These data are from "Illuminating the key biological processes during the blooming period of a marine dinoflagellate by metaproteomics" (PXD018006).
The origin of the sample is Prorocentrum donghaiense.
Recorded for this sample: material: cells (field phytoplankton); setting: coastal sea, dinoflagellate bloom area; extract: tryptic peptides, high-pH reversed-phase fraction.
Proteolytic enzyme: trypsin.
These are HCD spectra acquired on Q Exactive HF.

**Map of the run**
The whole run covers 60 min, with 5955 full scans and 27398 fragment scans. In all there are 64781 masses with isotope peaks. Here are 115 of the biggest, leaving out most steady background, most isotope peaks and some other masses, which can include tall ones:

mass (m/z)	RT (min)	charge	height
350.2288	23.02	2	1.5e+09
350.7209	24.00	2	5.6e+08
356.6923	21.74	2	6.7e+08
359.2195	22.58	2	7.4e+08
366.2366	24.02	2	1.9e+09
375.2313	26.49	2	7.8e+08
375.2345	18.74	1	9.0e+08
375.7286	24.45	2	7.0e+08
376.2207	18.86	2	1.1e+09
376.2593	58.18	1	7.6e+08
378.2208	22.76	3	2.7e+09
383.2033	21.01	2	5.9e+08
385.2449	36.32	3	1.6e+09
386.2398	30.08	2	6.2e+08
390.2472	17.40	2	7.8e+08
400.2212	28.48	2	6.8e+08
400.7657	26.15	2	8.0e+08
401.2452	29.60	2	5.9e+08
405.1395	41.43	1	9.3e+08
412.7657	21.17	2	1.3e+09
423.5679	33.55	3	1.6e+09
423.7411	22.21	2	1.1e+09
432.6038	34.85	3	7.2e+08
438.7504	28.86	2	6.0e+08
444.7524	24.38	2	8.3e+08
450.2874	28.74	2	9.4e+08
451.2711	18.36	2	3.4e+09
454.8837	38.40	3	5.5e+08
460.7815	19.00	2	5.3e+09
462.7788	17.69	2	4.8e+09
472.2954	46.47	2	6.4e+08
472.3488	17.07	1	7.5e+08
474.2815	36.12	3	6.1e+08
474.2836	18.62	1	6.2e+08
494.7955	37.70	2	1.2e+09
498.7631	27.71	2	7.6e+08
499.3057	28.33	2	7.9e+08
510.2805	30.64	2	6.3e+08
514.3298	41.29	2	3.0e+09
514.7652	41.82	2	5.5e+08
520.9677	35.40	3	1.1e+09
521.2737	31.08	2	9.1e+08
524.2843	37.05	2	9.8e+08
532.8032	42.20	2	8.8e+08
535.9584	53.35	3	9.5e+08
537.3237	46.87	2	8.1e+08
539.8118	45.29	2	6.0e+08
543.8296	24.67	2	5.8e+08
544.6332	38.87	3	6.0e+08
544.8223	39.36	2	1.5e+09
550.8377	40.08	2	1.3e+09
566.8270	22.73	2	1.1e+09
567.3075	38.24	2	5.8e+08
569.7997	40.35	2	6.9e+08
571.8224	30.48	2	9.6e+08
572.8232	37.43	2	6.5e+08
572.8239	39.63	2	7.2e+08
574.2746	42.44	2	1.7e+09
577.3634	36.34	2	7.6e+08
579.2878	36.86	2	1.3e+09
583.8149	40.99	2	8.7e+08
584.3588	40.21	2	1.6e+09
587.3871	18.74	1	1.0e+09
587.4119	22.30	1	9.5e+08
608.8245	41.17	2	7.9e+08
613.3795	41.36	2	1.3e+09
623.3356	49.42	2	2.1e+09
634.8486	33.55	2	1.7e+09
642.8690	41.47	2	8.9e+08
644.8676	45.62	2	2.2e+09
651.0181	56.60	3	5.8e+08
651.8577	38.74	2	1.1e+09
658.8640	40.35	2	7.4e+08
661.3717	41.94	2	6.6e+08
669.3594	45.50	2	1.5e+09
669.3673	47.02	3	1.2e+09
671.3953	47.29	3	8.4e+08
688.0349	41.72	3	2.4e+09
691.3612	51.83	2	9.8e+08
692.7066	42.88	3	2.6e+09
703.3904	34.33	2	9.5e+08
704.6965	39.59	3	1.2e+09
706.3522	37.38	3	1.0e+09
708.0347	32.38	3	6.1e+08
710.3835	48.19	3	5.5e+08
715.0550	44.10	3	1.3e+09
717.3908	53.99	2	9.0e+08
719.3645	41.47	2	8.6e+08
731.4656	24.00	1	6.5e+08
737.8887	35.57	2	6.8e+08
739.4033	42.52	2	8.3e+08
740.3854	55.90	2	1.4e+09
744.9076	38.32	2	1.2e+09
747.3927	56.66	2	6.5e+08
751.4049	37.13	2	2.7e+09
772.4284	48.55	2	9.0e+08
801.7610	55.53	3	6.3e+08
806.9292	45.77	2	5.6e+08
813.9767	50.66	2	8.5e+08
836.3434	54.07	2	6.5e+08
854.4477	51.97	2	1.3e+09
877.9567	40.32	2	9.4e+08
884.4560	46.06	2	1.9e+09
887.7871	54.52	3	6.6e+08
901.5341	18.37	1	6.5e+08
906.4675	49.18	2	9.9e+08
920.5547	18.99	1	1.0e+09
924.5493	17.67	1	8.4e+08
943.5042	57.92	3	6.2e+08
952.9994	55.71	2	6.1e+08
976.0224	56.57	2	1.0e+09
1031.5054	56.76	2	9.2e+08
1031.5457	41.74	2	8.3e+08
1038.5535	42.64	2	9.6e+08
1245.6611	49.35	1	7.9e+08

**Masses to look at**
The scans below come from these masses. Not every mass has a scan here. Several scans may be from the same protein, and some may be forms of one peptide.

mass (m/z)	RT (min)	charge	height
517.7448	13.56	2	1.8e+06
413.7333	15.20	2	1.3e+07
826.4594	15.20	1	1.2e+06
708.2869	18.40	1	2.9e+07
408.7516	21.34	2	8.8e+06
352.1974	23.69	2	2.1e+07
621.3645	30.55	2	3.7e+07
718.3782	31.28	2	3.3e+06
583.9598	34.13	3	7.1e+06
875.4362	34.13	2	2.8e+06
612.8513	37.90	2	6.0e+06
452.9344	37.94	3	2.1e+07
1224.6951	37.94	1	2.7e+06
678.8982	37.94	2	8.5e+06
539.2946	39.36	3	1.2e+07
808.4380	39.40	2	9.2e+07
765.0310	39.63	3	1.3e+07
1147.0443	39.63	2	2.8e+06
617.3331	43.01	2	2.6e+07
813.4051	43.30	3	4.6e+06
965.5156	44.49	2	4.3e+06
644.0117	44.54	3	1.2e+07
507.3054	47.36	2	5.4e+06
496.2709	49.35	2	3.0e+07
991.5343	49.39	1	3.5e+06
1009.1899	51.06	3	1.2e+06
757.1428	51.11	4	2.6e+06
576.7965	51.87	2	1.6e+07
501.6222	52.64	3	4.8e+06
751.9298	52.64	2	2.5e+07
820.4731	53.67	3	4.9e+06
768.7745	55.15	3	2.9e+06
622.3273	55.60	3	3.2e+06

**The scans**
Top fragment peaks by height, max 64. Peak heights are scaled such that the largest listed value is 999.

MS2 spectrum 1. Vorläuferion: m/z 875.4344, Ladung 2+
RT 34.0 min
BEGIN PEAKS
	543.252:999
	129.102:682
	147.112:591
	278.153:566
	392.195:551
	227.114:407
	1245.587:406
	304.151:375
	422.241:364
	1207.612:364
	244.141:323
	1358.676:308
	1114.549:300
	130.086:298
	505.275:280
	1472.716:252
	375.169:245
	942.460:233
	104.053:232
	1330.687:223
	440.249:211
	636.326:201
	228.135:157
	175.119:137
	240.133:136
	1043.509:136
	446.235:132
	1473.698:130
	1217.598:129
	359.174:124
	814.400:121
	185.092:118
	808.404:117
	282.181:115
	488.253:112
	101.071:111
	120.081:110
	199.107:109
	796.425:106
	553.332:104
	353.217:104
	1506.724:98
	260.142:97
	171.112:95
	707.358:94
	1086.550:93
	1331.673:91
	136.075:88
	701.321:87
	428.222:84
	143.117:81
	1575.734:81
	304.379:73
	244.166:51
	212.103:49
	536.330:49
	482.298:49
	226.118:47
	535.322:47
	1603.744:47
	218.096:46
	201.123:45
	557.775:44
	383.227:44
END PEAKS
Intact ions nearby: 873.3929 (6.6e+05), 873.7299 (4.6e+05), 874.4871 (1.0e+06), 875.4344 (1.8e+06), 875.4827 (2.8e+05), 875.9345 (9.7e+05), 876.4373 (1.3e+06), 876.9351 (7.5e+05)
Suggested sequence: SRPSN[Deamidated]GTLQTAMLNMK, 99%
Source protein: Saccharopine dehydrogenase NADP binding domain-containing protein (PCOR1329_LOCUS67281, A0ABN9WKB5, Prorocentrum cordatum)
Identified fragments: 101.071 = imm Q | 104.053 = imm M | 129.102 = y1-H2O | 130.086 = y1-NH3 | 147.112 = y1 | 185.092 = int(PS) | 227.114 = b2-NH3 | 228.135 = int(LN) | 244.141 = b2 | 260.142 = y2-H2O | 278.153 = y2 | 359.174 = int(MLN) | 375.169 = y3-NH3 | 392.195 = y3 | 428.222 = b4 | 488.253 = y4-NH3 | 505.275 = y4 | 543.252 = b5 | 557.775 = b11++ | 636.326 = y5 | 701.321 = b7 | 707.358 = y6 | 808.404 = y7 | 814.400 = b8 | 942.460 = b9 | 1043.509 = b10 | 1086.550 = a11 | 1114.549 = b11 | 1207.612 = y11 | 1217.598 = a12 | 1245.587 = b12 | 1358.676 = b13 | 1472.716 = b14 | 1506.724 = y14 | 1603.744 = b15

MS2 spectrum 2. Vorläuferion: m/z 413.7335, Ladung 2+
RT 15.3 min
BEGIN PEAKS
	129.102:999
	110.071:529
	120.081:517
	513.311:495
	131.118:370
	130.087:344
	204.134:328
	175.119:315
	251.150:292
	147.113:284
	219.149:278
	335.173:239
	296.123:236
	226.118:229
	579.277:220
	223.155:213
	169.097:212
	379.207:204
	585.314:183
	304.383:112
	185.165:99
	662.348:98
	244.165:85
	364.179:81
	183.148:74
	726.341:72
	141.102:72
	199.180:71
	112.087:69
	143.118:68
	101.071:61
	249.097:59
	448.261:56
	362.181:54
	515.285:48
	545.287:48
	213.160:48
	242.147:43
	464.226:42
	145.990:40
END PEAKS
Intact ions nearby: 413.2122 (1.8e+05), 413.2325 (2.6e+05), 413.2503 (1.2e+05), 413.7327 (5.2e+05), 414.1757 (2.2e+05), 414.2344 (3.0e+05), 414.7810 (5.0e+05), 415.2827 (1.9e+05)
Suggested sequence: IQHIMGK, 85% / another sequence or form, 15%
Source protein: Uncharacterized protein (PCOR1329_LOCUS81184, A0ABN9XZB0, Prorocentrum cordatum)
Identified fragments: 101.071 = imm Q | 110.071 = imm H | 129.102 = y1-H2O | 130.087 = y1-NH3 | 147.113 = y1 | 204.134 = y2 | 242.147 = b2 | 335.173 = y3 | 362.181 = b3-NH3 | 379.207 = b3 | 448.261 = y4 | 585.314 = y5 | 662.348 = b6-H2O

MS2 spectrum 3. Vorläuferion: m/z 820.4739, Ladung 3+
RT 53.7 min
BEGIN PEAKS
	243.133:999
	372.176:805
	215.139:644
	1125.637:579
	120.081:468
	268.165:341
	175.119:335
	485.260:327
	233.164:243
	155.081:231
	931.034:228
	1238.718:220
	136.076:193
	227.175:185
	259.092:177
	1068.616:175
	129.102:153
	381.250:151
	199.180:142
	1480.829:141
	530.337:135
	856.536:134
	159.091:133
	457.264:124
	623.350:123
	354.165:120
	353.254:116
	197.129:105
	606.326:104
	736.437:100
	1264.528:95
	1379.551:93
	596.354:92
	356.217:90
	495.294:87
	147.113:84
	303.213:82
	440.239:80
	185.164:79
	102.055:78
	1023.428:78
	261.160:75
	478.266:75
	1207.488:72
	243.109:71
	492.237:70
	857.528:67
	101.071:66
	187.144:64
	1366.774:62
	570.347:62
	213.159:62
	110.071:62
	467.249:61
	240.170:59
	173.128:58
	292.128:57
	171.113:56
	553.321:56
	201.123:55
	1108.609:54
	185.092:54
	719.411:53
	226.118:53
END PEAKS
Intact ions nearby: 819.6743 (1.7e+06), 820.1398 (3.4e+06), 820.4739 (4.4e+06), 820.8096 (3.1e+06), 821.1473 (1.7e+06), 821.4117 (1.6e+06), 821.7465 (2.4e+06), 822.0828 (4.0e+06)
Suggested sequence: LEELLPGIINQLGPDNLVNLKR with an M+1 precursor, 99%
Source protein: Nascent polypeptide-associated complex subunit beta (PCOR1329_LOCUS74879, A0ABN9XA52, Prorocentrum cordatum)
Identified fragments: 101.071 = imm Q | 102.055 = imm E | 155.081 = int(PG) | 171.113 = int(GI) | 175.119 = y1 | 185.164 = int(LV-CO) | 199.180 = int(LL-CO) | 213.159 = int(LV) | 215.139 = a2 | 227.175 = int(LL) | 243.109 = int(NQ) | 243.133 = b2 | 259.092 = int(EE) | 268.165 = int(LPG) | 303.213 = y2 | 354.165 = b3-H2O | 356.217 = int(ELL) | 372.176 = b3 | 381.250 = int(LLPG) | 457.264 = a4 | 467.249 = b4-H2O | 485.260 = b4 | 495.294 = int(PGIIN) | 530.337 = y4 | 623.350 = int(PGIINQ) | 856.536 = y7 | 931.034 = y17++ | 1068.616 = y9 | 1108.609 = y10-NH3 | 1125.637 = y10 | 1238.718 = y11 | 1366.774 = y12 | 1480.829 = y13

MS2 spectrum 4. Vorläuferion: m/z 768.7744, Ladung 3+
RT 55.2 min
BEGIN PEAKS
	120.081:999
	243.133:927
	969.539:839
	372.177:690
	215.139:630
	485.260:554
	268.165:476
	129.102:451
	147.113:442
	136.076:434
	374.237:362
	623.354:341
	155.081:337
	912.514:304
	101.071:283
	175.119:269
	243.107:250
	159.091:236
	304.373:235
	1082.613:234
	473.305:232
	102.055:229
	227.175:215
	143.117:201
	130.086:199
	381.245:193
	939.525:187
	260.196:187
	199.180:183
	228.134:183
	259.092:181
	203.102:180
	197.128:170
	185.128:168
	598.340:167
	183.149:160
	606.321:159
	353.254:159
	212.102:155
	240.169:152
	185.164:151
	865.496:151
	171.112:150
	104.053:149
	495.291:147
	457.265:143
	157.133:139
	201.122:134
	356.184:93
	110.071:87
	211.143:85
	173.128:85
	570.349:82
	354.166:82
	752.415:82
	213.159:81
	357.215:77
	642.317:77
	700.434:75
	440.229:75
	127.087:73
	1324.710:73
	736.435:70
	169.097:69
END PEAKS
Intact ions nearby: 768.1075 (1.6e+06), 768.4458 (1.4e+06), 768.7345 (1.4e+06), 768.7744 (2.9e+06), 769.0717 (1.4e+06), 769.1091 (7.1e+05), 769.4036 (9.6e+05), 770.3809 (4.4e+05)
Suggested sequence: LEELLPGIINQLGPDNLVNLK with an M+2 precursor, 99%
Source protein: Nascent polypeptide-associated complex subunit beta (PCOR1329_LOCUS74879, A0ABN9XA52, Prorocentrum cordatum)
Identified fragments: 101.071 = imm Q | 102.055 = imm E | 127.087 = int(PG-CO) | 129.102 = y1-H2O | 130.086 = y1-NH3 | 143.117 = int(GI-CO) | 147.113 = y1 | 155.081 = int(PG) | 171.112 = int(GI) | 183.149 = int(LP-CO) | 185.164 = int(LV-CO) | 199.180 = int(LL-CO) | 211.143 = int(LP) | 213.159 = int(LV) | 215.139 = a2 | 227.175 = int(LL) | 228.134 = int(IN) | 243.107 = int(NQ) | 243.133 = b2 | 259.092 = int(EE) | 260.196 = y2 | 268.165 = int(LPG) | 354.166 = b3-H2O | 357.215 = y3-NH3 | 372.177 = b3 | 374.237 = y3 | 457.265 = a4 | 473.305 = y4 | 485.260 = b4 | 495.291 = int(PGIIN) | 570.349 = a5 | 598.340 = b5 | 700.434 = y6 | 752.415 = b7 | 865.496 = b8 | 912.514 = y8 | 969.539 = y9 | 1082.613 = y10 | 1324.710 = y12

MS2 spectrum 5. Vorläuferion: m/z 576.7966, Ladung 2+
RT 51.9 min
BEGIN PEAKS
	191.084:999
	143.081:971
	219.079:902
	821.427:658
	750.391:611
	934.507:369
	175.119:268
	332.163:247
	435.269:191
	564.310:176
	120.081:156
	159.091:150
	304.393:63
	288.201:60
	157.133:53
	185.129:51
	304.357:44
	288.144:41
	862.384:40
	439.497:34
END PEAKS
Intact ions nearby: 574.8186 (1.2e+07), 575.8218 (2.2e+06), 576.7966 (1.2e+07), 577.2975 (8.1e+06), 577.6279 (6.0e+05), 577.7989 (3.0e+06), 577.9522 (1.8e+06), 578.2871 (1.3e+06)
Suggested sequence: SMLAWEFLR, 99%
Source protein: Rhodanese domain-containing protein (PCOR1329_LOCUS42663, A0ABN9TVG3, Prorocentrum cordatum)
Identified fragments: 120.081 = imm F | 157.133 = int(LA-CO) | 159.091 = imm W | 175.119 = y1 | 185.129 = int(LA) | 191.084 = a2 | 219.079 = b2 | 288.201 = y2 | 332.163 = b3 | 435.269 = y3 | 564.310 = y4 | 750.391 = y5 | 821.427 = y6 | 934.507 = y7

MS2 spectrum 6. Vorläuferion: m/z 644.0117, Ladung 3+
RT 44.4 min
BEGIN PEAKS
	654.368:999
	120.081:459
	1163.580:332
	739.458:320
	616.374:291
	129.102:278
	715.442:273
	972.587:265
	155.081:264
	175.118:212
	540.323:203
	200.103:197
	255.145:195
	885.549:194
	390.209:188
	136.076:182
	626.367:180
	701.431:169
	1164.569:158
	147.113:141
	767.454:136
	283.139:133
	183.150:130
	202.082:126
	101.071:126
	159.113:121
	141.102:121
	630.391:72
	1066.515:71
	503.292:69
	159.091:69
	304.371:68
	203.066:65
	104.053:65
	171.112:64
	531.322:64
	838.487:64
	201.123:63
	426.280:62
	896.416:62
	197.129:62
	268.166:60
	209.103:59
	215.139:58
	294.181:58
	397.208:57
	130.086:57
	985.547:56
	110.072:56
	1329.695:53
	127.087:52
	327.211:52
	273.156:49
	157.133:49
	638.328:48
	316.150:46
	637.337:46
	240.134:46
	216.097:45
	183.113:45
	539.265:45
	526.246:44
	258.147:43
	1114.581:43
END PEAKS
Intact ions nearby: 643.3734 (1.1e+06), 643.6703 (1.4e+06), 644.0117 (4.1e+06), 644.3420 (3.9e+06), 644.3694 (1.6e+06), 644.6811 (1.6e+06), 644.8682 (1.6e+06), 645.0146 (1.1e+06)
Suggested sequence: RLGVNNIPGIEEVNMFK, 99%
Source protein: Nascent polypeptide-associated complex subunit beta (PCOR1329_LOCUS74879, A0ABN9XA52, Prorocentrum cordatum)
Identified fragments: 104.053 = imm M | 120.081 = imm F | 127.087 = b2-NH3++ | 129.102 = y1-H2O | 130.086 = y1-NH3 | 147.113 = y1 | 268.166 = int(IPG) | 294.181 = y2 | 327.211 = b3 | 397.208 = int(PGIE) | 426.280 = b4 | 539.265 = y4 | 540.323 = b5 | 637.337 = b6-NH3 | 638.328 = y5 | 654.368 = b6 | 739.458 = a7 | 767.454 = b7 | 896.416 = y7 | 1066.515 = y9 | 1163.580 = y10

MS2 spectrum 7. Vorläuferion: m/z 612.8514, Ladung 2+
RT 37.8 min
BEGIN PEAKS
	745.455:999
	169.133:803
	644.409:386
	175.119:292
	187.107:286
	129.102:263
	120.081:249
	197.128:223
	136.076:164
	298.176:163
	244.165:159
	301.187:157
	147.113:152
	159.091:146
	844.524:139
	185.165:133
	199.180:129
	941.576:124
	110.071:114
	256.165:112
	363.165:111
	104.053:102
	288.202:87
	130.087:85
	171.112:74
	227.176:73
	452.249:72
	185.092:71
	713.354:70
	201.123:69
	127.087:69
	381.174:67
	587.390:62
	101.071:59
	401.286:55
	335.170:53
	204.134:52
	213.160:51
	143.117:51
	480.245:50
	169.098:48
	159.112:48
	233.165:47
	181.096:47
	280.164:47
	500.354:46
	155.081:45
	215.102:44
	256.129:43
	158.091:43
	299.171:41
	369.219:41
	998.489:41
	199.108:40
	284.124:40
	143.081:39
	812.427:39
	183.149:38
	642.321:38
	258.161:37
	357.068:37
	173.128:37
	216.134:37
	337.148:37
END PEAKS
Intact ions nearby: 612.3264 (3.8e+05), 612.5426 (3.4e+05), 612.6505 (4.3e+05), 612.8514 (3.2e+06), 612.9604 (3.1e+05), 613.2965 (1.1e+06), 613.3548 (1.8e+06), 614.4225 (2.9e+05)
Suggested sequence: [Gln->pyro-Glu]-QATPVTGSVILR, 99%
Source protein: Uncharacterized protein (PCOR1329_LOCUS80540, A0ABN9Y1K1, Prorocentrum cordatum)
Identified fragments: 101.071 = imm Q | 155.081 = a2 | 158.091 = y1-NH3 | 175.119 = y1 | 256.129 = a3 | 280.164 = int(TPV-H2O) | 284.124 = b3 | 288.202 = y2 | 298.176 = int(TPV) | 363.165 = b4-H2O | 381.174 = b4 | 401.286 = y3 | 452.249 = a5 | 480.245 = b5 | 500.354 = y4 | 587.390 = y5 | 644.409 = y6 | 745.455 = y7 | 844.524 = y8 | 941.576 = y9

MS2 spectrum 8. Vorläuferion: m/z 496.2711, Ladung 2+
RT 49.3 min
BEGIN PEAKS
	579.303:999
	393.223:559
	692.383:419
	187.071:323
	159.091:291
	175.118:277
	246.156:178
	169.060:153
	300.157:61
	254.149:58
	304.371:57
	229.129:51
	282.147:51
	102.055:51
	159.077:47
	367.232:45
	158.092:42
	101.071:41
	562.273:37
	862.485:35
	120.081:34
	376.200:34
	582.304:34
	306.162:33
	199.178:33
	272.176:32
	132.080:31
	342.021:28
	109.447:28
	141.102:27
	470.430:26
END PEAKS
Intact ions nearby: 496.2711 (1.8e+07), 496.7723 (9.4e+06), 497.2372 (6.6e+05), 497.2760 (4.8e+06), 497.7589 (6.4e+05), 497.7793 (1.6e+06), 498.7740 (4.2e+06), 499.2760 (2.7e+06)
Suggested sequence: EGLLWFAR, 99%
Source protein: Uncharacterized protein (PCOR1329_LOCUS44802, A0ABN9U345, Prorocentrum cordatum)
Identified fragments: 102.055 = a1 | 120.081 = imm F | 158.092 = y1-NH3 | 159.077 = a2 | 159.091 = imm W | 169.060 = b2-H2O | 175.118 = y1 | 187.071 = b2 | 229.129 = y2-NH3 | 246.156 = y2 | 282.147 = b3-H2O | 300.157 = b3 | 376.200 = y3-NH3 | 393.223 = y3 | 562.273 = y4-NH3 | 579.303 = y4 | 692.383 = y5 | 862.485 = y7

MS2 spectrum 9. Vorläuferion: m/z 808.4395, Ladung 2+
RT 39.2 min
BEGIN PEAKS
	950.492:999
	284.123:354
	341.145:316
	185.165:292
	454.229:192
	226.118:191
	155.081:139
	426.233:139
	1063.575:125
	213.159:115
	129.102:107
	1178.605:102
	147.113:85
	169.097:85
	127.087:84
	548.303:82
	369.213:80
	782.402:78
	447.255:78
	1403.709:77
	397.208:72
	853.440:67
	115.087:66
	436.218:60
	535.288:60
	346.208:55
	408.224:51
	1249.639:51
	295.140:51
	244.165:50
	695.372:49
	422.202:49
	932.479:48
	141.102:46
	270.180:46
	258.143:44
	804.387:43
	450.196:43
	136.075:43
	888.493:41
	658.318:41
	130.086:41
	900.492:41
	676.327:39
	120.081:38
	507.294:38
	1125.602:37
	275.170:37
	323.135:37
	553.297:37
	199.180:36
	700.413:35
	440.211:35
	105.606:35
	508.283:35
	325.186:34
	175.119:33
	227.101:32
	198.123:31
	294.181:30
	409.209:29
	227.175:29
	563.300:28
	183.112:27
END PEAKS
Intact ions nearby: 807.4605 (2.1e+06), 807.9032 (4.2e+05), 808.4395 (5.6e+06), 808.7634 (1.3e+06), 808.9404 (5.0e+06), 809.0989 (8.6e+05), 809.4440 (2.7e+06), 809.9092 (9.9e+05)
Suggested sequence: LVGPADLPASFTTAQK, 99%
Source protein: Uncharacterized protein (PCOR1329_LOCUS34931, A0ABN9T2K6, Prorocentrum cordatum)
Identified fragments: 120.081 = imm F | 127.087 = int(GP-CO) | 129.102 = y1-H2O | 130.086 = y1-NH3 | 141.102 = int(PA-CO) | 147.113 = y1 | 155.081 = int(GP) | 169.097 = int(PA) | 185.165 = a2 | 213.159 = b2 | 226.118 = int(GPA) | 258.143 = y2-NH3 | 270.180 = b3 | 275.170 = y2 | 284.123 = int(PAD) | 325.186 = int(VGPA) | 341.145 = int(GPAD) | 346.208 = y3 | 369.213 = int(LPAS) | 397.208 = int(PADL) | 447.255 = y4 | 535.288 = b6-H2O | 548.303 = y5 | 553.297 = b6 | 695.372 = y6 | 782.402 = y7 | 853.440 = y8 | 932.479 = y9-H2O | 950.492 = y9 | 1063.575 = y10 | 1178.605 = y11 | 1249.639 = y12 | 1403.709 = y14

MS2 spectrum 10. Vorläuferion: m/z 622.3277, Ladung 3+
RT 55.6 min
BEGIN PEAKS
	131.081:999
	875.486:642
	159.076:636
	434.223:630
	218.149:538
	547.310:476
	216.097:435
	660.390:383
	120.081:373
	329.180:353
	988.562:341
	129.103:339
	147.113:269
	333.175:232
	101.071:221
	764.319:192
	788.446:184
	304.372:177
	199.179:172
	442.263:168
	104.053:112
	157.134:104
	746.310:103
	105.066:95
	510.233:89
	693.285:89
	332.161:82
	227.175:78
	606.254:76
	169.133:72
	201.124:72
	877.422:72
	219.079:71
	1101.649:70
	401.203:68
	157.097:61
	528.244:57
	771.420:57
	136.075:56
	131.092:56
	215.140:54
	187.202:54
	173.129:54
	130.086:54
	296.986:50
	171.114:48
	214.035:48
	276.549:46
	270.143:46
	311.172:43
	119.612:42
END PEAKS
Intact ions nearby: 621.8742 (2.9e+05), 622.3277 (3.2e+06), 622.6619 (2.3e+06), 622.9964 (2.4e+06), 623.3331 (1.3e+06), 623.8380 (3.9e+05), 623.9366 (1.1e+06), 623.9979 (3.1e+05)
Suggested sequence: none found

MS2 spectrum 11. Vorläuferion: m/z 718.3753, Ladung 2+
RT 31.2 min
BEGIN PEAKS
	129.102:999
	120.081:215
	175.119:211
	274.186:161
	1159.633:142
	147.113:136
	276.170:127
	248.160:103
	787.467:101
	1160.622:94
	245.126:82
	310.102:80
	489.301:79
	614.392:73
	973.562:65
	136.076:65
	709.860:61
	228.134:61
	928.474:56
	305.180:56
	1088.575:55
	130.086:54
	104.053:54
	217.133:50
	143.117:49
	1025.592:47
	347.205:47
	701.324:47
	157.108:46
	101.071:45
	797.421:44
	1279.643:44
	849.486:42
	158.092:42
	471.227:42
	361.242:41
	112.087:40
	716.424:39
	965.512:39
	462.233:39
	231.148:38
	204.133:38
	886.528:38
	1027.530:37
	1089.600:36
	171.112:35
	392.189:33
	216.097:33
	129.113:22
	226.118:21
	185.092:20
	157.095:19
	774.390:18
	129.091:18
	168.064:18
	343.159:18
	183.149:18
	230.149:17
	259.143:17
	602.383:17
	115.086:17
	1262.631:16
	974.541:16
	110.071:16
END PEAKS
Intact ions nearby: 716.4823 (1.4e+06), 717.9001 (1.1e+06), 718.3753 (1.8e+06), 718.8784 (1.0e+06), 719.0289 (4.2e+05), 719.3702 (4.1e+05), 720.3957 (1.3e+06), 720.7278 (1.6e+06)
Suggested sequence: RGQEQVVMVFSR, 99%
Source protein: Thioredoxin domain-containing protein (PCOR1329_LOCUS49077, A0ABN9UJG9, Prorocentrum cordatum)
Identified fragments: 101.071 = imm Q | 104.053 = imm M | 112.087 = imm R-NH3 | 120.081 = imm F | 129.113 = a1 | 157.108 = y1-H2O | 158.092 = y1-NH3 | 175.119 = y1 | 245.126 = y2-NH3 | 392.189 = y3-NH3 | 471.227 = b4 | 709.860 = parent-NH3++ | 797.421 = b7 | 928.474 = b8 | 965.512 = y8 | 1027.530 = b9 | 1262.631 = y11-NH3 | 1279.643 = y11

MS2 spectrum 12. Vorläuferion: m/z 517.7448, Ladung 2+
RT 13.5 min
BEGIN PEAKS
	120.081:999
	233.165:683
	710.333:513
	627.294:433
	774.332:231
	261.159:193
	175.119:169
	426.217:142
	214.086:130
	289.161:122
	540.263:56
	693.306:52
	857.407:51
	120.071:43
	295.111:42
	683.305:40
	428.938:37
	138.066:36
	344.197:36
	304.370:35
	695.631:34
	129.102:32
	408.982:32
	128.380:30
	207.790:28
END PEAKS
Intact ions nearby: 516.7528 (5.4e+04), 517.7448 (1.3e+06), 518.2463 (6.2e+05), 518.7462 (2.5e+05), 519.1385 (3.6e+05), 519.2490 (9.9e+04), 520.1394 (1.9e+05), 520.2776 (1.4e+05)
Suggested sequence: LFM[Oxidation]SNHNR, 99%
Source protein: Ribosomal protein S15 (PCOR1329_LOCUS72625, A0ABN9X5Y9, Prorocentrum cordatum)
Identified fragments: 120.081 = imm F | 175.119 = y1 | 233.165 = a2 | 261.159 = b2 | 289.161 = y2 | 295.111 = int(FM[Oxidation]) | 344.197 = b3-CH4SO | 426.217 = y3 | 540.263 = y4 | 627.294 = y5 | 710.333 = y6-CH4SO | 774.332 = y6

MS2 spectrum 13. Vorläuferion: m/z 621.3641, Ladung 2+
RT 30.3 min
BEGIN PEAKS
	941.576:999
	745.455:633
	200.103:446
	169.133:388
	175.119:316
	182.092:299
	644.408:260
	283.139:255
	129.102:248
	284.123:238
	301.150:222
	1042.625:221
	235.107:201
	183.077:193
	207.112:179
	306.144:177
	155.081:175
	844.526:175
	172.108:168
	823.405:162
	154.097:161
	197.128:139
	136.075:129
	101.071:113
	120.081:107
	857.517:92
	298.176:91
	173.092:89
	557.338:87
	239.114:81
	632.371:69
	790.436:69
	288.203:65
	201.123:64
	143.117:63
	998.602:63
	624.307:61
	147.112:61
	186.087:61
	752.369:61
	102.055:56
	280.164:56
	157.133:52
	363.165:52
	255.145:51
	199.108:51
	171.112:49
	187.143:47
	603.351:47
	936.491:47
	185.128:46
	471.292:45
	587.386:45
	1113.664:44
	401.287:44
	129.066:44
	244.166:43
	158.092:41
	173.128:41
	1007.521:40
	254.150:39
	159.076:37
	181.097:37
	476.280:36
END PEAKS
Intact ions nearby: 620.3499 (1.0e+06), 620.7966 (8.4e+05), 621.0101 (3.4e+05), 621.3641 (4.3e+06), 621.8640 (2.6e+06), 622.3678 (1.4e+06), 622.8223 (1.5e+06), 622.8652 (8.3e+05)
Compared with scan 7, this peptide measures about 17.03 Da heavier. Shared peaks include scan 7's y1, y2, y3, y5, y6, y7, y8 and y9. Shifted by that mass: that scan's b3 to 301.150.
Suggested sequence: QATPVTGSVILR, 99%
Source protein: Uncharacterized protein (PCOR1329_LOCUS80540, A0ABN9Y1K1, Prorocentrum cordatum)
Identified fragments: 101.071 = a1 | 155.081 = int(AT-H2O) | 158.092 = y1-NH3 | 159.076 = int(TG) | 169.133 = int(PV-CO) | 171.112 = int(TP-CO) | 172.108 = a2 | 173.092 = int(AT) | 173.128 = int(VT-CO) | 175.119 = y1 | 181.097 = int(TP-H2O) | 182.092 = b2-H2O | 183.077 = b2-NH3 | 197.128 = int(PV) | 199.108 = int(TP) | 200.103 = b2 | 201.123 = int(VT) | 280.164 = int(TPV-H2O) | 283.139 = b3-H2O | 284.123 = b3-NH3 | 288.203 = y2 | 298.176 = int(TPV) | 301.150 = b3 | 401.287 = y3 | 471.292 = y9++ | 557.338 = y11++ | 587.386 = y5 | 644.408 = y6 | 745.455 = y7 | 844.526 = y8 | 941.576 = y9 | 1042.625 = y10 | 1113.664 = y11

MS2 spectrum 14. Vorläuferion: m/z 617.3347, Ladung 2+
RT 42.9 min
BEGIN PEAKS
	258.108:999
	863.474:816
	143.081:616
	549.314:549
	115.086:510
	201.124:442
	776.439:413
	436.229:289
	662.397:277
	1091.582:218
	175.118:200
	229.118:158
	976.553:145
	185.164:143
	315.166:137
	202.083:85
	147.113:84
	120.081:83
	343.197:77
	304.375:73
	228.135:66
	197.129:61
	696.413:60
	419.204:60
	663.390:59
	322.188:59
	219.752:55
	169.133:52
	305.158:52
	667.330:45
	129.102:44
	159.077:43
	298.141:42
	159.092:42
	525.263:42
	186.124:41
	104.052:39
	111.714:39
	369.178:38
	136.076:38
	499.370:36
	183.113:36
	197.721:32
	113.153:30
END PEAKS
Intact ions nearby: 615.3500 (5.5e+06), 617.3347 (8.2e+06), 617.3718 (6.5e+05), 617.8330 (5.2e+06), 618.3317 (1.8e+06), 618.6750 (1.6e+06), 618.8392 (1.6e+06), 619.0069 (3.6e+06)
Suggested sequence: AADLSNIINFR, 99%
Source protein: Uncharacterized protein (PCOR1329_LOCUS44802, A0ABN9U345, Prorocentrum cordatum)
Identified fragments: 115.086 = a2 | 120.081 = imm F | 143.081 = b2 | 175.118 = y1 | 183.113 = int(LS-H2O) | 201.124 = int(LS) | 202.083 = int(SN) | 228.135 = int(NI) | 229.118 = int(DL) | 258.108 = b3 | 305.158 = y2-NH3 | 315.166 = int(LSN) | 322.188 = y2 | 419.204 = y3-NH3 | 436.229 = y3 | 549.314 = y4 | 662.397 = y5 | 776.439 = y6 | 863.474 = y7 | 976.553 = y8 | 1091.582 = y9

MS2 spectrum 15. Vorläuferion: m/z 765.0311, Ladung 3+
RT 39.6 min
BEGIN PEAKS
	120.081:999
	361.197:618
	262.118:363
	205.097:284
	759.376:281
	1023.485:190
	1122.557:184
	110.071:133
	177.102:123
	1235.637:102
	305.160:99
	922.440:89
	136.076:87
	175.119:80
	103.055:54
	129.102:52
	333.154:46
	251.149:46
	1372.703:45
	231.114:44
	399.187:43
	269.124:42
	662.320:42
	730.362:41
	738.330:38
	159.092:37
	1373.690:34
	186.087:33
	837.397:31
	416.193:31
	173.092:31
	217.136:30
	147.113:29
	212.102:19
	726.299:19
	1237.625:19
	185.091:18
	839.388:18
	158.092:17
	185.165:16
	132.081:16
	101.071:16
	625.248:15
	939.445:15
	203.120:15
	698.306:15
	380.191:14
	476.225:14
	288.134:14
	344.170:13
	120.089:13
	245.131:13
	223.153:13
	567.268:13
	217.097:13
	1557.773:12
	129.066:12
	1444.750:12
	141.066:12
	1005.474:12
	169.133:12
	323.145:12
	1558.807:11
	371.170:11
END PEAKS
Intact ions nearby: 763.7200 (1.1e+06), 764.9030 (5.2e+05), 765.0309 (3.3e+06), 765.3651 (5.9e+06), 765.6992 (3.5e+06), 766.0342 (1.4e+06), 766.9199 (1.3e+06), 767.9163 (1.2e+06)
Suggested sequence: FGGATGNMNAHLVTYPSVDWR, 99%
Source protein: Adenylosuccinate lyase (PCOR1329_LOCUS85455, A0ABN9YFJ4, Prorocentrum cordatum)
Identified fragments: 101.071 = int(GA-CO) | 110.071 = imm H | 120.081 = imm F | 129.066 = int(GA) | 136.076 = imm Y | 158.092 = y1-NH3 | 159.092 = imm W | 173.092 = int(AT) | 175.119 = y1 | 177.102 = a2 | 185.091 = int(PS) | 186.087 = int(NA) | 205.097 = b2 | 223.153 = int(HL-CO) | 251.149 = int(HL) | 262.118 = b3 | 305.160 = a4 | 323.145 = int(NAH) | 333.154 = b4 | 344.170 = y2-NH3 | 361.197 = y2 | 380.191 = y6++ | 399.187 = int(PSVD) | 416.193 = b5-H2O | 476.225 = y3 | 662.320 = y5 | 759.376 = y6 | 922.440 = y7 | 1005.474 = y8-H2O | 1023.485 = y8 | 1122.557 = y9 | 1235.637 = y10 | 1372.703 = y11 | 1557.773 = y13

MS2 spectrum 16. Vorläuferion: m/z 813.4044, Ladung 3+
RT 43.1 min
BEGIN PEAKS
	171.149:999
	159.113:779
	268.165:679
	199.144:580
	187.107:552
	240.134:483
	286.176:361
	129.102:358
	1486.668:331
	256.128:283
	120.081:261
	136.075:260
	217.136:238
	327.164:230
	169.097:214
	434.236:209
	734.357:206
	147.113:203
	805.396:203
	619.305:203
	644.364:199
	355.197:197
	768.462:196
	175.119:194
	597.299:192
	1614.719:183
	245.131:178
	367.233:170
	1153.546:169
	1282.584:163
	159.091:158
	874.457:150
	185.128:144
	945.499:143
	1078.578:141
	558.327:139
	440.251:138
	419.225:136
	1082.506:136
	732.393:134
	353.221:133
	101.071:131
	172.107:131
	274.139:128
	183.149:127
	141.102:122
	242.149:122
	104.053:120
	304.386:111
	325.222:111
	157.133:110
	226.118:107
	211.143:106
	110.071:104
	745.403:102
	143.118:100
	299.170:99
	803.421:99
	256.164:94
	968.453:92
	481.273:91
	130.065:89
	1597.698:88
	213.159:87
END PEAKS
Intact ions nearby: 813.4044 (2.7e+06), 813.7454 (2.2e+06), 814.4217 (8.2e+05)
Suggested sequence: VVSVSPAALQGFEANYAHYSTAR, 99%
Source protein: Mei2-like C-terminal RNA recognition motif domain-containing protein (PCOR1329_LOCUS35779, A0ABN9T5J9, Prorocentrum cordatum)
Identified fragments: 101.071 = imm Q | 110.071 = imm H | 120.081 = imm F | 136.075 = imm Y | 141.102 = int(PA-CO) | 157.133 = int(AL-CO) | 159.113 = int(VS-CO) | 169.097 = int(PA) | 171.149 = a2 | 175.119 = y1 | 185.128 = int(AL) | 187.107 = int(VS) | 199.144 = b2 | 240.134 = int(PAA) | 242.149 = int(LQ) | 256.128 = int(SPA) | 256.164 = int(AAL) | 268.165 = b3-H2O | 274.139 = int(SVS) | 286.176 = b3 | 299.170 = int(LQG) | 327.164 = int(SPAA) | 355.197 = int(VSPA) | 367.233 = b4-H2O | 434.236 = y4 | 481.273 = int(PAALQ) | 597.299 = y5 | 734.357 = y6 | 805.396 = y7 | 968.453 = y8 | 1082.506 = y9 | 1153.546 = y10 | 1282.584 = y11 | 1486.668 = y13 | 1597.698 = y14-NH3 | 1614.719 = y14

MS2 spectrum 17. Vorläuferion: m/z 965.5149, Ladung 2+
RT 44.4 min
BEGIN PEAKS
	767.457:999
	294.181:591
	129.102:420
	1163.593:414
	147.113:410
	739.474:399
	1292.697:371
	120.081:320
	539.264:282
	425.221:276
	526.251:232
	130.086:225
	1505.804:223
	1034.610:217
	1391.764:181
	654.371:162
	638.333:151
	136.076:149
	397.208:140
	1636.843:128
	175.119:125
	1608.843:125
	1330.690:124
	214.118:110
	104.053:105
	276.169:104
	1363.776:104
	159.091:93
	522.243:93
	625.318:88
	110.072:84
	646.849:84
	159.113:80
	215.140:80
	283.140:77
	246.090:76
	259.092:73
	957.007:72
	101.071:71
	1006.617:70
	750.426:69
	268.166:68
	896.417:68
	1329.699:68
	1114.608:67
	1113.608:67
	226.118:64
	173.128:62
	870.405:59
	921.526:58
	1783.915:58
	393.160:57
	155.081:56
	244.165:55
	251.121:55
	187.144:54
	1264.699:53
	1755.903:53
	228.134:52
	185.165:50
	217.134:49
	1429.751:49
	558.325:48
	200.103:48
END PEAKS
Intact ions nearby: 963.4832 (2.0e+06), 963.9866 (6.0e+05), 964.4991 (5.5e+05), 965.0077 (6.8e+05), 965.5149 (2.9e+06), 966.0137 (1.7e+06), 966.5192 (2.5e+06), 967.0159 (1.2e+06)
Same neutral mass as scan 6, in a different charge state and at about the same time. Recurring here: scan 6's b6, b7, y1, y2, y4, y5 and y7.
Suggested sequence: RLGVNNIPGIEEVNMFK, 99%
Source protein: Nascent polypeptide-associated complex subunit beta (PCOR1329_LOCUS74879, A0ABN9XA52, Prorocentrum cordatum)
Identified fragments: 104.053 = imm M | 120.081 = imm F | 129.102 = y1-H2O | 130.086 = y1-NH3 | 147.113 = y1 | 155.081 = int(PG) | 214.118 = int(VN) | 228.134 = int(NI) | 246.090 = int(NM) | 259.092 = int(EE) | 268.166 = int(IPG) | 276.169 = y2-H2O | 294.181 = y2 | 393.160 = int(NMF) | 397.208 = int(PGIE) | 425.221 = y3 | 522.243 = y4-NH3 | 526.251 = int(PGIEE) | 539.264 = y4 | 625.318 = int(PGIEEV) | 638.333 = y5 | 646.849 = b12++ | 654.371 = b6 | 750.426 = b7-NH3 | 767.457 = b7 | 896.417 = y7 | 921.526 = b9 | 957.007 = parent-NH3++ | 1006.617 = a10 | 1034.610 = b10 | 1264.699 = a12 | 1292.697 = b12 | 1363.776 = a13 | 1391.764 = b13 | 1505.804 = b14 | 1608.843 = a15 | 1636.843 = b15 | 1755.903 = y16-H2O | 1783.915 = b16

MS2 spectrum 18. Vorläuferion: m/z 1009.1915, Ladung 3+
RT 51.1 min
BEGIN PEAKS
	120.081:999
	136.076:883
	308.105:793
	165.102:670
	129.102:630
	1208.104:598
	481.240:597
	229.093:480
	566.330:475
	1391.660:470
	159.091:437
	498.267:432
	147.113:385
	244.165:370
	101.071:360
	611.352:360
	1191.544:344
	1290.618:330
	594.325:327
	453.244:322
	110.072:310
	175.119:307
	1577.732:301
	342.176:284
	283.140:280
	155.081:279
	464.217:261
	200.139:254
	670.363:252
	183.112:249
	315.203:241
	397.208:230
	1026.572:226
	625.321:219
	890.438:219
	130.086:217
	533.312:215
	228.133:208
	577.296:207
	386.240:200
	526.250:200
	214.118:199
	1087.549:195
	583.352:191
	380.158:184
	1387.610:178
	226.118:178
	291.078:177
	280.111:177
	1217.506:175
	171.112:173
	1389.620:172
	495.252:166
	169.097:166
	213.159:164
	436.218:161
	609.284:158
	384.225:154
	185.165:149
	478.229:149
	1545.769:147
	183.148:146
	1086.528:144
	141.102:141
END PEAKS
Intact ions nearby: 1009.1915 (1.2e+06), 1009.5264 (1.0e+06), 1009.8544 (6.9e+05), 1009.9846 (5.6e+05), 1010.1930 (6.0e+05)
Suggested sequence: LGVNNIPGIEEVNMFKEDGSVIHFAAPK, 90%
Source protein: Nascent polypeptide-associated complex subunit beta (PCOR1329_LOCUS74879, A0ABN9XA52, Prorocentrum cordatum)
Identified fragments: 110.072 = imm H | 120.081 = imm F | 129.102 = y1-H2O | 130.086 = y1-NH3 | 147.113 = y1 | 171.112 = b2 | 244.165 = y2 | 315.203 = y3 | 342.176 = int(NNI) | 384.225 = b4 | 386.240 = y4 | 397.208 = int(PGIE) | 481.240 = b5-NH3 | 498.267 = b5 | 526.250 = int(PGIEE) | 533.312 = y5 | 583.352 = a6 | 594.325 = b6-NH3 | 611.352 = b6 | 625.321 = int(PGIEEV) | 670.363 = y6 | 1026.572 = y10 | 1208.104 = y22++

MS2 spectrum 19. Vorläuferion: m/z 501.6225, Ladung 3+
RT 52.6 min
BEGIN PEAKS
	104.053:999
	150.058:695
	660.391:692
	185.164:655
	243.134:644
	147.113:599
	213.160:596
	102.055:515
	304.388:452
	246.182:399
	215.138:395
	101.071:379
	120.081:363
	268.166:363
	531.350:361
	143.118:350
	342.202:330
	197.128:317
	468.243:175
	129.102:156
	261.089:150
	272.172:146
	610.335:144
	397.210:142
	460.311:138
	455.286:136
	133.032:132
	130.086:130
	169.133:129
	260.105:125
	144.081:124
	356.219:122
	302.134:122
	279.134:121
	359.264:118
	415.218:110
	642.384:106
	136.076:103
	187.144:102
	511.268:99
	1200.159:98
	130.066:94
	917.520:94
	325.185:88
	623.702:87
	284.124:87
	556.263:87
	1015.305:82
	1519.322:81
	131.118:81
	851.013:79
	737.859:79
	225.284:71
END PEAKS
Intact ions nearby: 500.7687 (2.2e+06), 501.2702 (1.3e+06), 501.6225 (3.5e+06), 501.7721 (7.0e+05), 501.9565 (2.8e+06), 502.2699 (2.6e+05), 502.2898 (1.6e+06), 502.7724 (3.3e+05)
Suggested sequence: VLELMSGLEATIVK, 99%
Source protein: Uncharacterized protein (PCOR1329_LOCUS38386, A0ABN9TEM3, Prorocentrum cordatum)
Identified fragments: 102.055 = imm E | 104.053 = imm M | 129.102 = y1-H2O | 130.086 = y1-NH3 | 147.113 = y1 | 185.164 = a2 | 187.144 = int(TI-CO) | 197.128 = int(TI-H2O) | 213.160 = b2 | 215.138 = int(TI) | 243.134 = int(LE) | 246.182 = y2 | 284.124 = int(EAT-H2O) | 302.134 = int(EAT) | 342.202 = b3 | 356.219 = int(LEL) | 359.264 = y3 | 415.218 = int(LEAT) | 455.286 = b4 | 460.311 = y4 | 531.350 = y5 | 642.384 = y6-H2O | 660.391 = y6

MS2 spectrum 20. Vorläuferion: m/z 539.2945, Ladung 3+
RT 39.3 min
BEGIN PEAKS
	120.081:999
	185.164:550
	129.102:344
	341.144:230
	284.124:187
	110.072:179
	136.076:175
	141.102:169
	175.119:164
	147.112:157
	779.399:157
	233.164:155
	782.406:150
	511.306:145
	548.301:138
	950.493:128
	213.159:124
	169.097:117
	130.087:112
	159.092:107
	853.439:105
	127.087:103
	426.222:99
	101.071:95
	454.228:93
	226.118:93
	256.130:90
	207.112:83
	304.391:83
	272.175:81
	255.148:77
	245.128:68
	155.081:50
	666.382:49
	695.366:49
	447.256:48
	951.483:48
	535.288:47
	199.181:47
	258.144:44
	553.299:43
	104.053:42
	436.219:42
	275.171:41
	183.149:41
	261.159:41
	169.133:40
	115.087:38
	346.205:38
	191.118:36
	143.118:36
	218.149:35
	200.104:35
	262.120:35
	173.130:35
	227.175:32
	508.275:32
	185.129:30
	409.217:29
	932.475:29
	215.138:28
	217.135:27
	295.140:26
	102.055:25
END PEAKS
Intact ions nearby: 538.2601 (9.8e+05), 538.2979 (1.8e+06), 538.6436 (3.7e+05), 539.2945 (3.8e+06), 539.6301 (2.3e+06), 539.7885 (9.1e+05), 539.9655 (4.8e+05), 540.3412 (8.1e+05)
Same neutral mass as scan 9, in a different charge state and at about the same time. The peaks in common include scan 9's y2, y3, y4, y5, y6, y7, y8 and y9.
Suggested sequence: LVGPADLPASFTTAQK, 99%
Source protein: Uncharacterized protein (PCOR1329_LOCUS34931, A0ABN9T2K6, Prorocentrum cordatum)
Identified fragments: 101.071 = imm Q | 120.081 = imm F | 127.087 = int(GP-CO) | 129.102 = y1-H2O | 130.087 = y1-NH3 | 141.102 = int(PA-CO) | 147.112 = y1 | 155.081 = int(GP) | 169.097 = int(PA) | 185.164 = a2 | 200.104 = int(AQ) | 213.159 = b2 | 226.118 = int(GPA) | 256.130 = int(PAS) | 258.144 = y2-NH3 | 275.171 = y2 | 284.124 = int(PAD) | 341.144 = int(GPAD) | 346.205 = y3 | 447.256 = y4 | 535.288 = b6-H2O | 548.301 = y5 | 553.299 = b6 | 666.382 = b7 | 695.366 = y6 | 782.406 = y7 | 853.439 = y8 | 932.475 = y9-H2O | 950.493 = y9

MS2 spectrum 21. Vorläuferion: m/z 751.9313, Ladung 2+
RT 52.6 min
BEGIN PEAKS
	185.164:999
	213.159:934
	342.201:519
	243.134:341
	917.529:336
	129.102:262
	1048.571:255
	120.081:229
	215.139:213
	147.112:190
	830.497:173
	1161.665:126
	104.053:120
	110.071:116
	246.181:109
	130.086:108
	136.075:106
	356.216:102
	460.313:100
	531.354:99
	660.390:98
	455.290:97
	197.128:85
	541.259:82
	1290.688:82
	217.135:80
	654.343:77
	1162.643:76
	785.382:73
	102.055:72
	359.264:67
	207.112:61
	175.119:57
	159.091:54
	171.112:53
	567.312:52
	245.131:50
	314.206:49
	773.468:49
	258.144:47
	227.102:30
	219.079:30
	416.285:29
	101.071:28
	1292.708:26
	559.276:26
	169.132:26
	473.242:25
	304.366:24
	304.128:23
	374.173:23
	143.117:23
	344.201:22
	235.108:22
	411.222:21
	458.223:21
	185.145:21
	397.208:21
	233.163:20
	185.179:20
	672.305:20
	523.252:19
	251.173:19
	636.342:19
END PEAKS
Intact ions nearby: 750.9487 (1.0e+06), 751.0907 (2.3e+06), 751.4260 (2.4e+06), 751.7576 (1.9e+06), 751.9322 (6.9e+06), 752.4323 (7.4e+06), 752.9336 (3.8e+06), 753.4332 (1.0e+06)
Same neutral mass as scan 19, in a different charge state and at about the same time. Recurring here: that scan's b3, b4, y1, y2, y3, y4, y5 and y6.
Suggested sequence: VLELMSGLEATIVK, 99%
Source protein: Uncharacterized protein (PCOR1329_LOCUS38386, A0ABN9TEM3, Prorocentrum cordatum)
Identified fragments: 102.055 = imm E | 104.053 = imm M | 129.102 = y1-H2O | 130.086 = y1-NH3 | 143.117 = int(GL-CO) | 147.112 = y1 | 171.112 = int(GL) | 185.164 = a2 | 197.128 = int(TI-H2O) | 213.159 = b2 | 215.139 = int(TI) | 217.135 = int(LM-CO) | 219.079 = int(MS) | 243.134 = int(LE) | 245.131 = int(LM) | 246.181 = y2 | 258.144 = int(SGL) | 314.206 = a3 | 342.201 = b3 | 356.216 = int(LEL) | 359.264 = y3 | 374.173 = int(ELM) | 455.290 = b4 | 460.313 = y4 | 531.354 = y5 | 660.390 = y6 | 773.468 = y7 | 830.497 = y8 | 917.529 = y9 | 1048.571 = y10 | 1161.665 = y11 | 1290.688 = y12

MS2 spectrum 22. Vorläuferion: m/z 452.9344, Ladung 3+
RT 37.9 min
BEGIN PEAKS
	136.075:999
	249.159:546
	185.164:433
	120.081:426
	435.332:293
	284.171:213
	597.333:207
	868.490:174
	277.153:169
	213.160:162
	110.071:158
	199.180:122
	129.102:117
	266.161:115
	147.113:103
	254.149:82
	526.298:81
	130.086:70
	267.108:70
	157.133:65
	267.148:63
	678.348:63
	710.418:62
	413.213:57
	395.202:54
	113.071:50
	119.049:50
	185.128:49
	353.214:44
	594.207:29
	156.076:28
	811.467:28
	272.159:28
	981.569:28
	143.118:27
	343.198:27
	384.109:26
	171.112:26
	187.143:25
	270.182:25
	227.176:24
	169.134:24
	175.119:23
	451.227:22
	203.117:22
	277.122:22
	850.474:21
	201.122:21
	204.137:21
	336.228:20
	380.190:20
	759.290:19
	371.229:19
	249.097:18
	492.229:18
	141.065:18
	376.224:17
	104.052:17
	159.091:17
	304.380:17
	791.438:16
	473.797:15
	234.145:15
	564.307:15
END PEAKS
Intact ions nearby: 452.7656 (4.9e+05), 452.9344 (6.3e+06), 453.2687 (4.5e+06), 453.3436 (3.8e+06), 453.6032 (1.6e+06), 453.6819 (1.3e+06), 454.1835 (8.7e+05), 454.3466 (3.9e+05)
Suggested sequence: YIVLGTIAIEHK, 99%
Source protein: Uncharacterized protein (PCOR1329_LOCUS44802, A0ABN9U345, Prorocentrum cordatum)
Identified fragments: 110.071 = imm H | 129.102 = y1-H2O | 130.086 = y1-NH3 | 136.075 = imm Y | 143.118 = int(LG-CO) | 147.113 = y1 | 157.133 = int(IA-CO) | 171.112 = int(LG) | 185.128 = int(IA) | 185.164 = int(IV-CO) | 213.160 = int(IV) | 249.097 = int(EH-H2O) | 249.159 = a2 | 254.149 = int(LGT-H2O) | 266.161 = y2-H2O | 267.108 = int(EH) | 267.148 = y2-NH3 | 270.182 = int(VLG) | 272.159 = int(LGT) | 277.153 = b2 | 284.171 = y2 | 343.198 = int(GTIA) | 371.229 = int(VLGT) | 376.224 = b3 | 380.190 = int(IEH) | 395.202 = y3-H2O | 413.213 = y3 | 451.227 = int(AIEH) | 526.298 = y4 | 597.333 = y5 | 710.418 = y6 | 811.467 = y7 | 850.474 = y8-H2O | 868.490 = y8 | 981.569 = y9

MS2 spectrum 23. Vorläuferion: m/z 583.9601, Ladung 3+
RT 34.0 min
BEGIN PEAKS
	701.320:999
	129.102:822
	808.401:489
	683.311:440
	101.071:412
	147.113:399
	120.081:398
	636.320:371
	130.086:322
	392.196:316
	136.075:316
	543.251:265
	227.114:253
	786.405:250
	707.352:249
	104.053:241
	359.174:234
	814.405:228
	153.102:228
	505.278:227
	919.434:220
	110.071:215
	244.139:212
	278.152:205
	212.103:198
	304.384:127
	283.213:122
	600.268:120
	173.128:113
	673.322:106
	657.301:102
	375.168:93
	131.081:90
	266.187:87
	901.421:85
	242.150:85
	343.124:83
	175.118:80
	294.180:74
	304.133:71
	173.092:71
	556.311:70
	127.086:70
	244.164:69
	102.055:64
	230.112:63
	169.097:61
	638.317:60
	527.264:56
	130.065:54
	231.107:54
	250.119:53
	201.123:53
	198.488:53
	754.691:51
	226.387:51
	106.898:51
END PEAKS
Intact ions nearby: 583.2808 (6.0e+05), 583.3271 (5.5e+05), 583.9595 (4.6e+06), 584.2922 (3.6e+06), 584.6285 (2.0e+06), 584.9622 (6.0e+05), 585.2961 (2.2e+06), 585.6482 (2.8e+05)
Same neutral mass as scan 1, in a different charge state and at about the same time. Recurring here: scan 1's b8, y1, y2, y3, y4, y5, y6 and y7.
Suggested sequence: SRPSN[Deamidated]GTLQTAMLNMK, 95%
Source protein: Saccharopine dehydrogenase NADP binding domain-containing protein (PCOR1329_LOCUS67281, A0ABN9WKB5, Prorocentrum cordatum)
Identified fragments: 101.071 = imm Q | 104.053 = imm M | 129.102 = y1-H2O | 130.086 = y1-NH3 | 147.113 = y1 | 173.092 = int(TA) | 212.103 = int(QT-H2O) | 227.114 = b2-NH3 | 230.112 = int(QT) | 242.150 = int(LQ) | 244.139 = b2 | 278.152 = y2 | 304.133 = int(TAM) | 359.174 = int(MLN) | 375.168 = y3-NH3 | 392.196 = y3 | 505.278 = y4 | 543.251 = b5 | 600.268 = b6 | 636.320 = y5 | 673.322 = a7 | 683.311 = b7-H2O | 701.320 = b7 | 707.352 = y6 | 786.405 = a8 | 808.401 = y7 | 814.405 = b8 | 919.434 = y8-NH3

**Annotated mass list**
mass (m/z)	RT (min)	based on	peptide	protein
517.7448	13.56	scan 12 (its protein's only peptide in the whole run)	LFM[Oxidation]SNHNR	Ribosomal protein S15 (A0ABN9X5Y9) (rests on one peptide)
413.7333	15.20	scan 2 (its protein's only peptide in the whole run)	IQHIMGK	Uncharacterized protein (A0ABN9XZB0) (rests on one peptide)
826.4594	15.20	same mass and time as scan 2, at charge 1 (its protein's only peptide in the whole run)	IQHIMGK	Uncharacterized protein (A0ABN9XZB0) (rests on one peptide)
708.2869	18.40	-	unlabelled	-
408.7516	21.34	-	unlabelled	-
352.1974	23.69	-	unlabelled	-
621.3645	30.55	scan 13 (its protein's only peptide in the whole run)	QATPVTGSVILR	Uncharacterized protein (A0ABN9Y1K1) (rests on one peptide)
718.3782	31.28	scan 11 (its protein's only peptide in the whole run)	RGQEQVVMVFSR	Thioredoxin domain-containing protein (A0ABN9UJG9) (rests on one peptide)
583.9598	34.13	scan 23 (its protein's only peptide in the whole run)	SRPSN[Deamidated]GTLQTAMLNMK	Saccharopine dehydrogenase NADP binding domain-containing protein (A0ABN9WKB5) (rests on one peptide)
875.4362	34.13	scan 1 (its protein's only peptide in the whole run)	SRPSN[Deamidated]GTLQTAMLNMK	Saccharopine dehydrogenase NADP binding domain-containing protein (A0ABN9WKB5) (rests on one peptide)
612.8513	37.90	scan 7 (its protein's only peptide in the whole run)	[Gln->pyro-Glu]-QATPVTGSVILR	Uncharacterized protein (A0ABN9Y1K1) (rests on one peptide)
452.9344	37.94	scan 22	YIVLGTIAIEHK	Uncharacterized protein (A0ABN9U345)
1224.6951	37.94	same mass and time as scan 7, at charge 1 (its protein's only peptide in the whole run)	[Gln->pyro-Glu]-QATPVTGSVILR	Uncharacterized protein (A0ABN9Y1K1) (rests on one peptide)
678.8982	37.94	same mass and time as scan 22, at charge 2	YIVLGTIAIEHK	Uncharacterized protein (A0ABN9U345)
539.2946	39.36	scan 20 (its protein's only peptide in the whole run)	LVGPADLPASFTTAQK	Uncharacterized protein (A0ABN9T2K6) (rests on one peptide)
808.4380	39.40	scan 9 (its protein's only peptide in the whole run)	LVGPADLPASFTTAQK	Uncharacterized protein (A0ABN9T2K6) (rests on one peptide)
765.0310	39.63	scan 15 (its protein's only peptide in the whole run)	FGGATGNMNAHLVTYPSVDWR	Adenylosuccinate lyase (A0ABN9YFJ4) (rests on one peptide)
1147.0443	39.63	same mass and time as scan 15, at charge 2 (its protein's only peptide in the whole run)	FGGATGNMNAHLVTYPSVDWR	Adenylosuccinate lyase (A0ABN9YFJ4) (rests on one peptide)
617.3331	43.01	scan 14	AADLSNIINFR	Uncharacterized protein (A0ABN9U345)
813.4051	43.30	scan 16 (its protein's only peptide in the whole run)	VVSVSPAALQGFEANYAHYSTAR	Mei2-like C-terminal RNA recognition motif domain-containing protein (A0ABN9T5J9) (rests on one peptide)
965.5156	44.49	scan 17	RLGVNNIPGIEEVNMFK	Nascent polypeptide-associated complex subunit beta (A0ABN9XA52)
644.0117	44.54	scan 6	RLGVNNIPGIEEVNMFK	Nascent polypeptide-associated complex subunit beta (A0ABN9XA52)
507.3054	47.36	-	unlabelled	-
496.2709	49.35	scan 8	EGLLWFAR	Uncharacterized protein (A0ABN9U345)
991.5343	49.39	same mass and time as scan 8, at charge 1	EGLLWFAR	Uncharacterized protein (A0ABN9U345)
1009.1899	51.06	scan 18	LGVNNIPGIEEVNMFKEDGSVIHFAAPK	Nascent polypeptide-associated complex subunit beta (A0ABN9XA52)
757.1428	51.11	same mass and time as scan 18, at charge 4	LGVNNIPGIEEVNMFKEDGSVIHFAAPK	Nascent polypeptide-associated complex subunit beta (A0ABN9XA52)
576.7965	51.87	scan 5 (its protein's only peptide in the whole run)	SMLAWEFLR	Rhodanese domain-containing protein (A0ABN9TVG3) (rests on one peptide)
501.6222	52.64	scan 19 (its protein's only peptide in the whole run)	VLELMSGLEATIVK	Uncharacterized protein (A0ABN9TEM3) (rests on one peptide)
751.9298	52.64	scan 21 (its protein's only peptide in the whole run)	VLELMSGLEATIVK	Uncharacterized protein (A0ABN9TEM3) (rests on one peptide)
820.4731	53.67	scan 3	LEELLPGIINQLGPDNLVNLKR with an M+1 precursor	Nascent polypeptide-associated complex subunit beta (A0ABN9XA52)
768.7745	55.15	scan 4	LEELLPGIINQLGPDNLVNLK with an M+2 precursor	Nascent polypeptide-associated complex subunit beta (A0ABN9XA52)
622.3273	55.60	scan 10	unlabelled	-

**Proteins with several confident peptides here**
- Scans 3, 4, 6, 17 and 18: 4 peptides of Nascent polypeptide-associated complex subunit beta (PCOR1329_LOCUS74879, A0ABN9XA52, Prorocentrum cordatum). These scans cover residues 64-92 and 113-134 of its 170 residues.
- Scans 8, 14 and 22: 3 peptides of Uncharacterized protein (PCOR1329_LOCUS44802, A0ABN9U345, Prorocentrum cordatum). These scans cover residues 185-196, 308-315 and 497-507 of its 531 residues.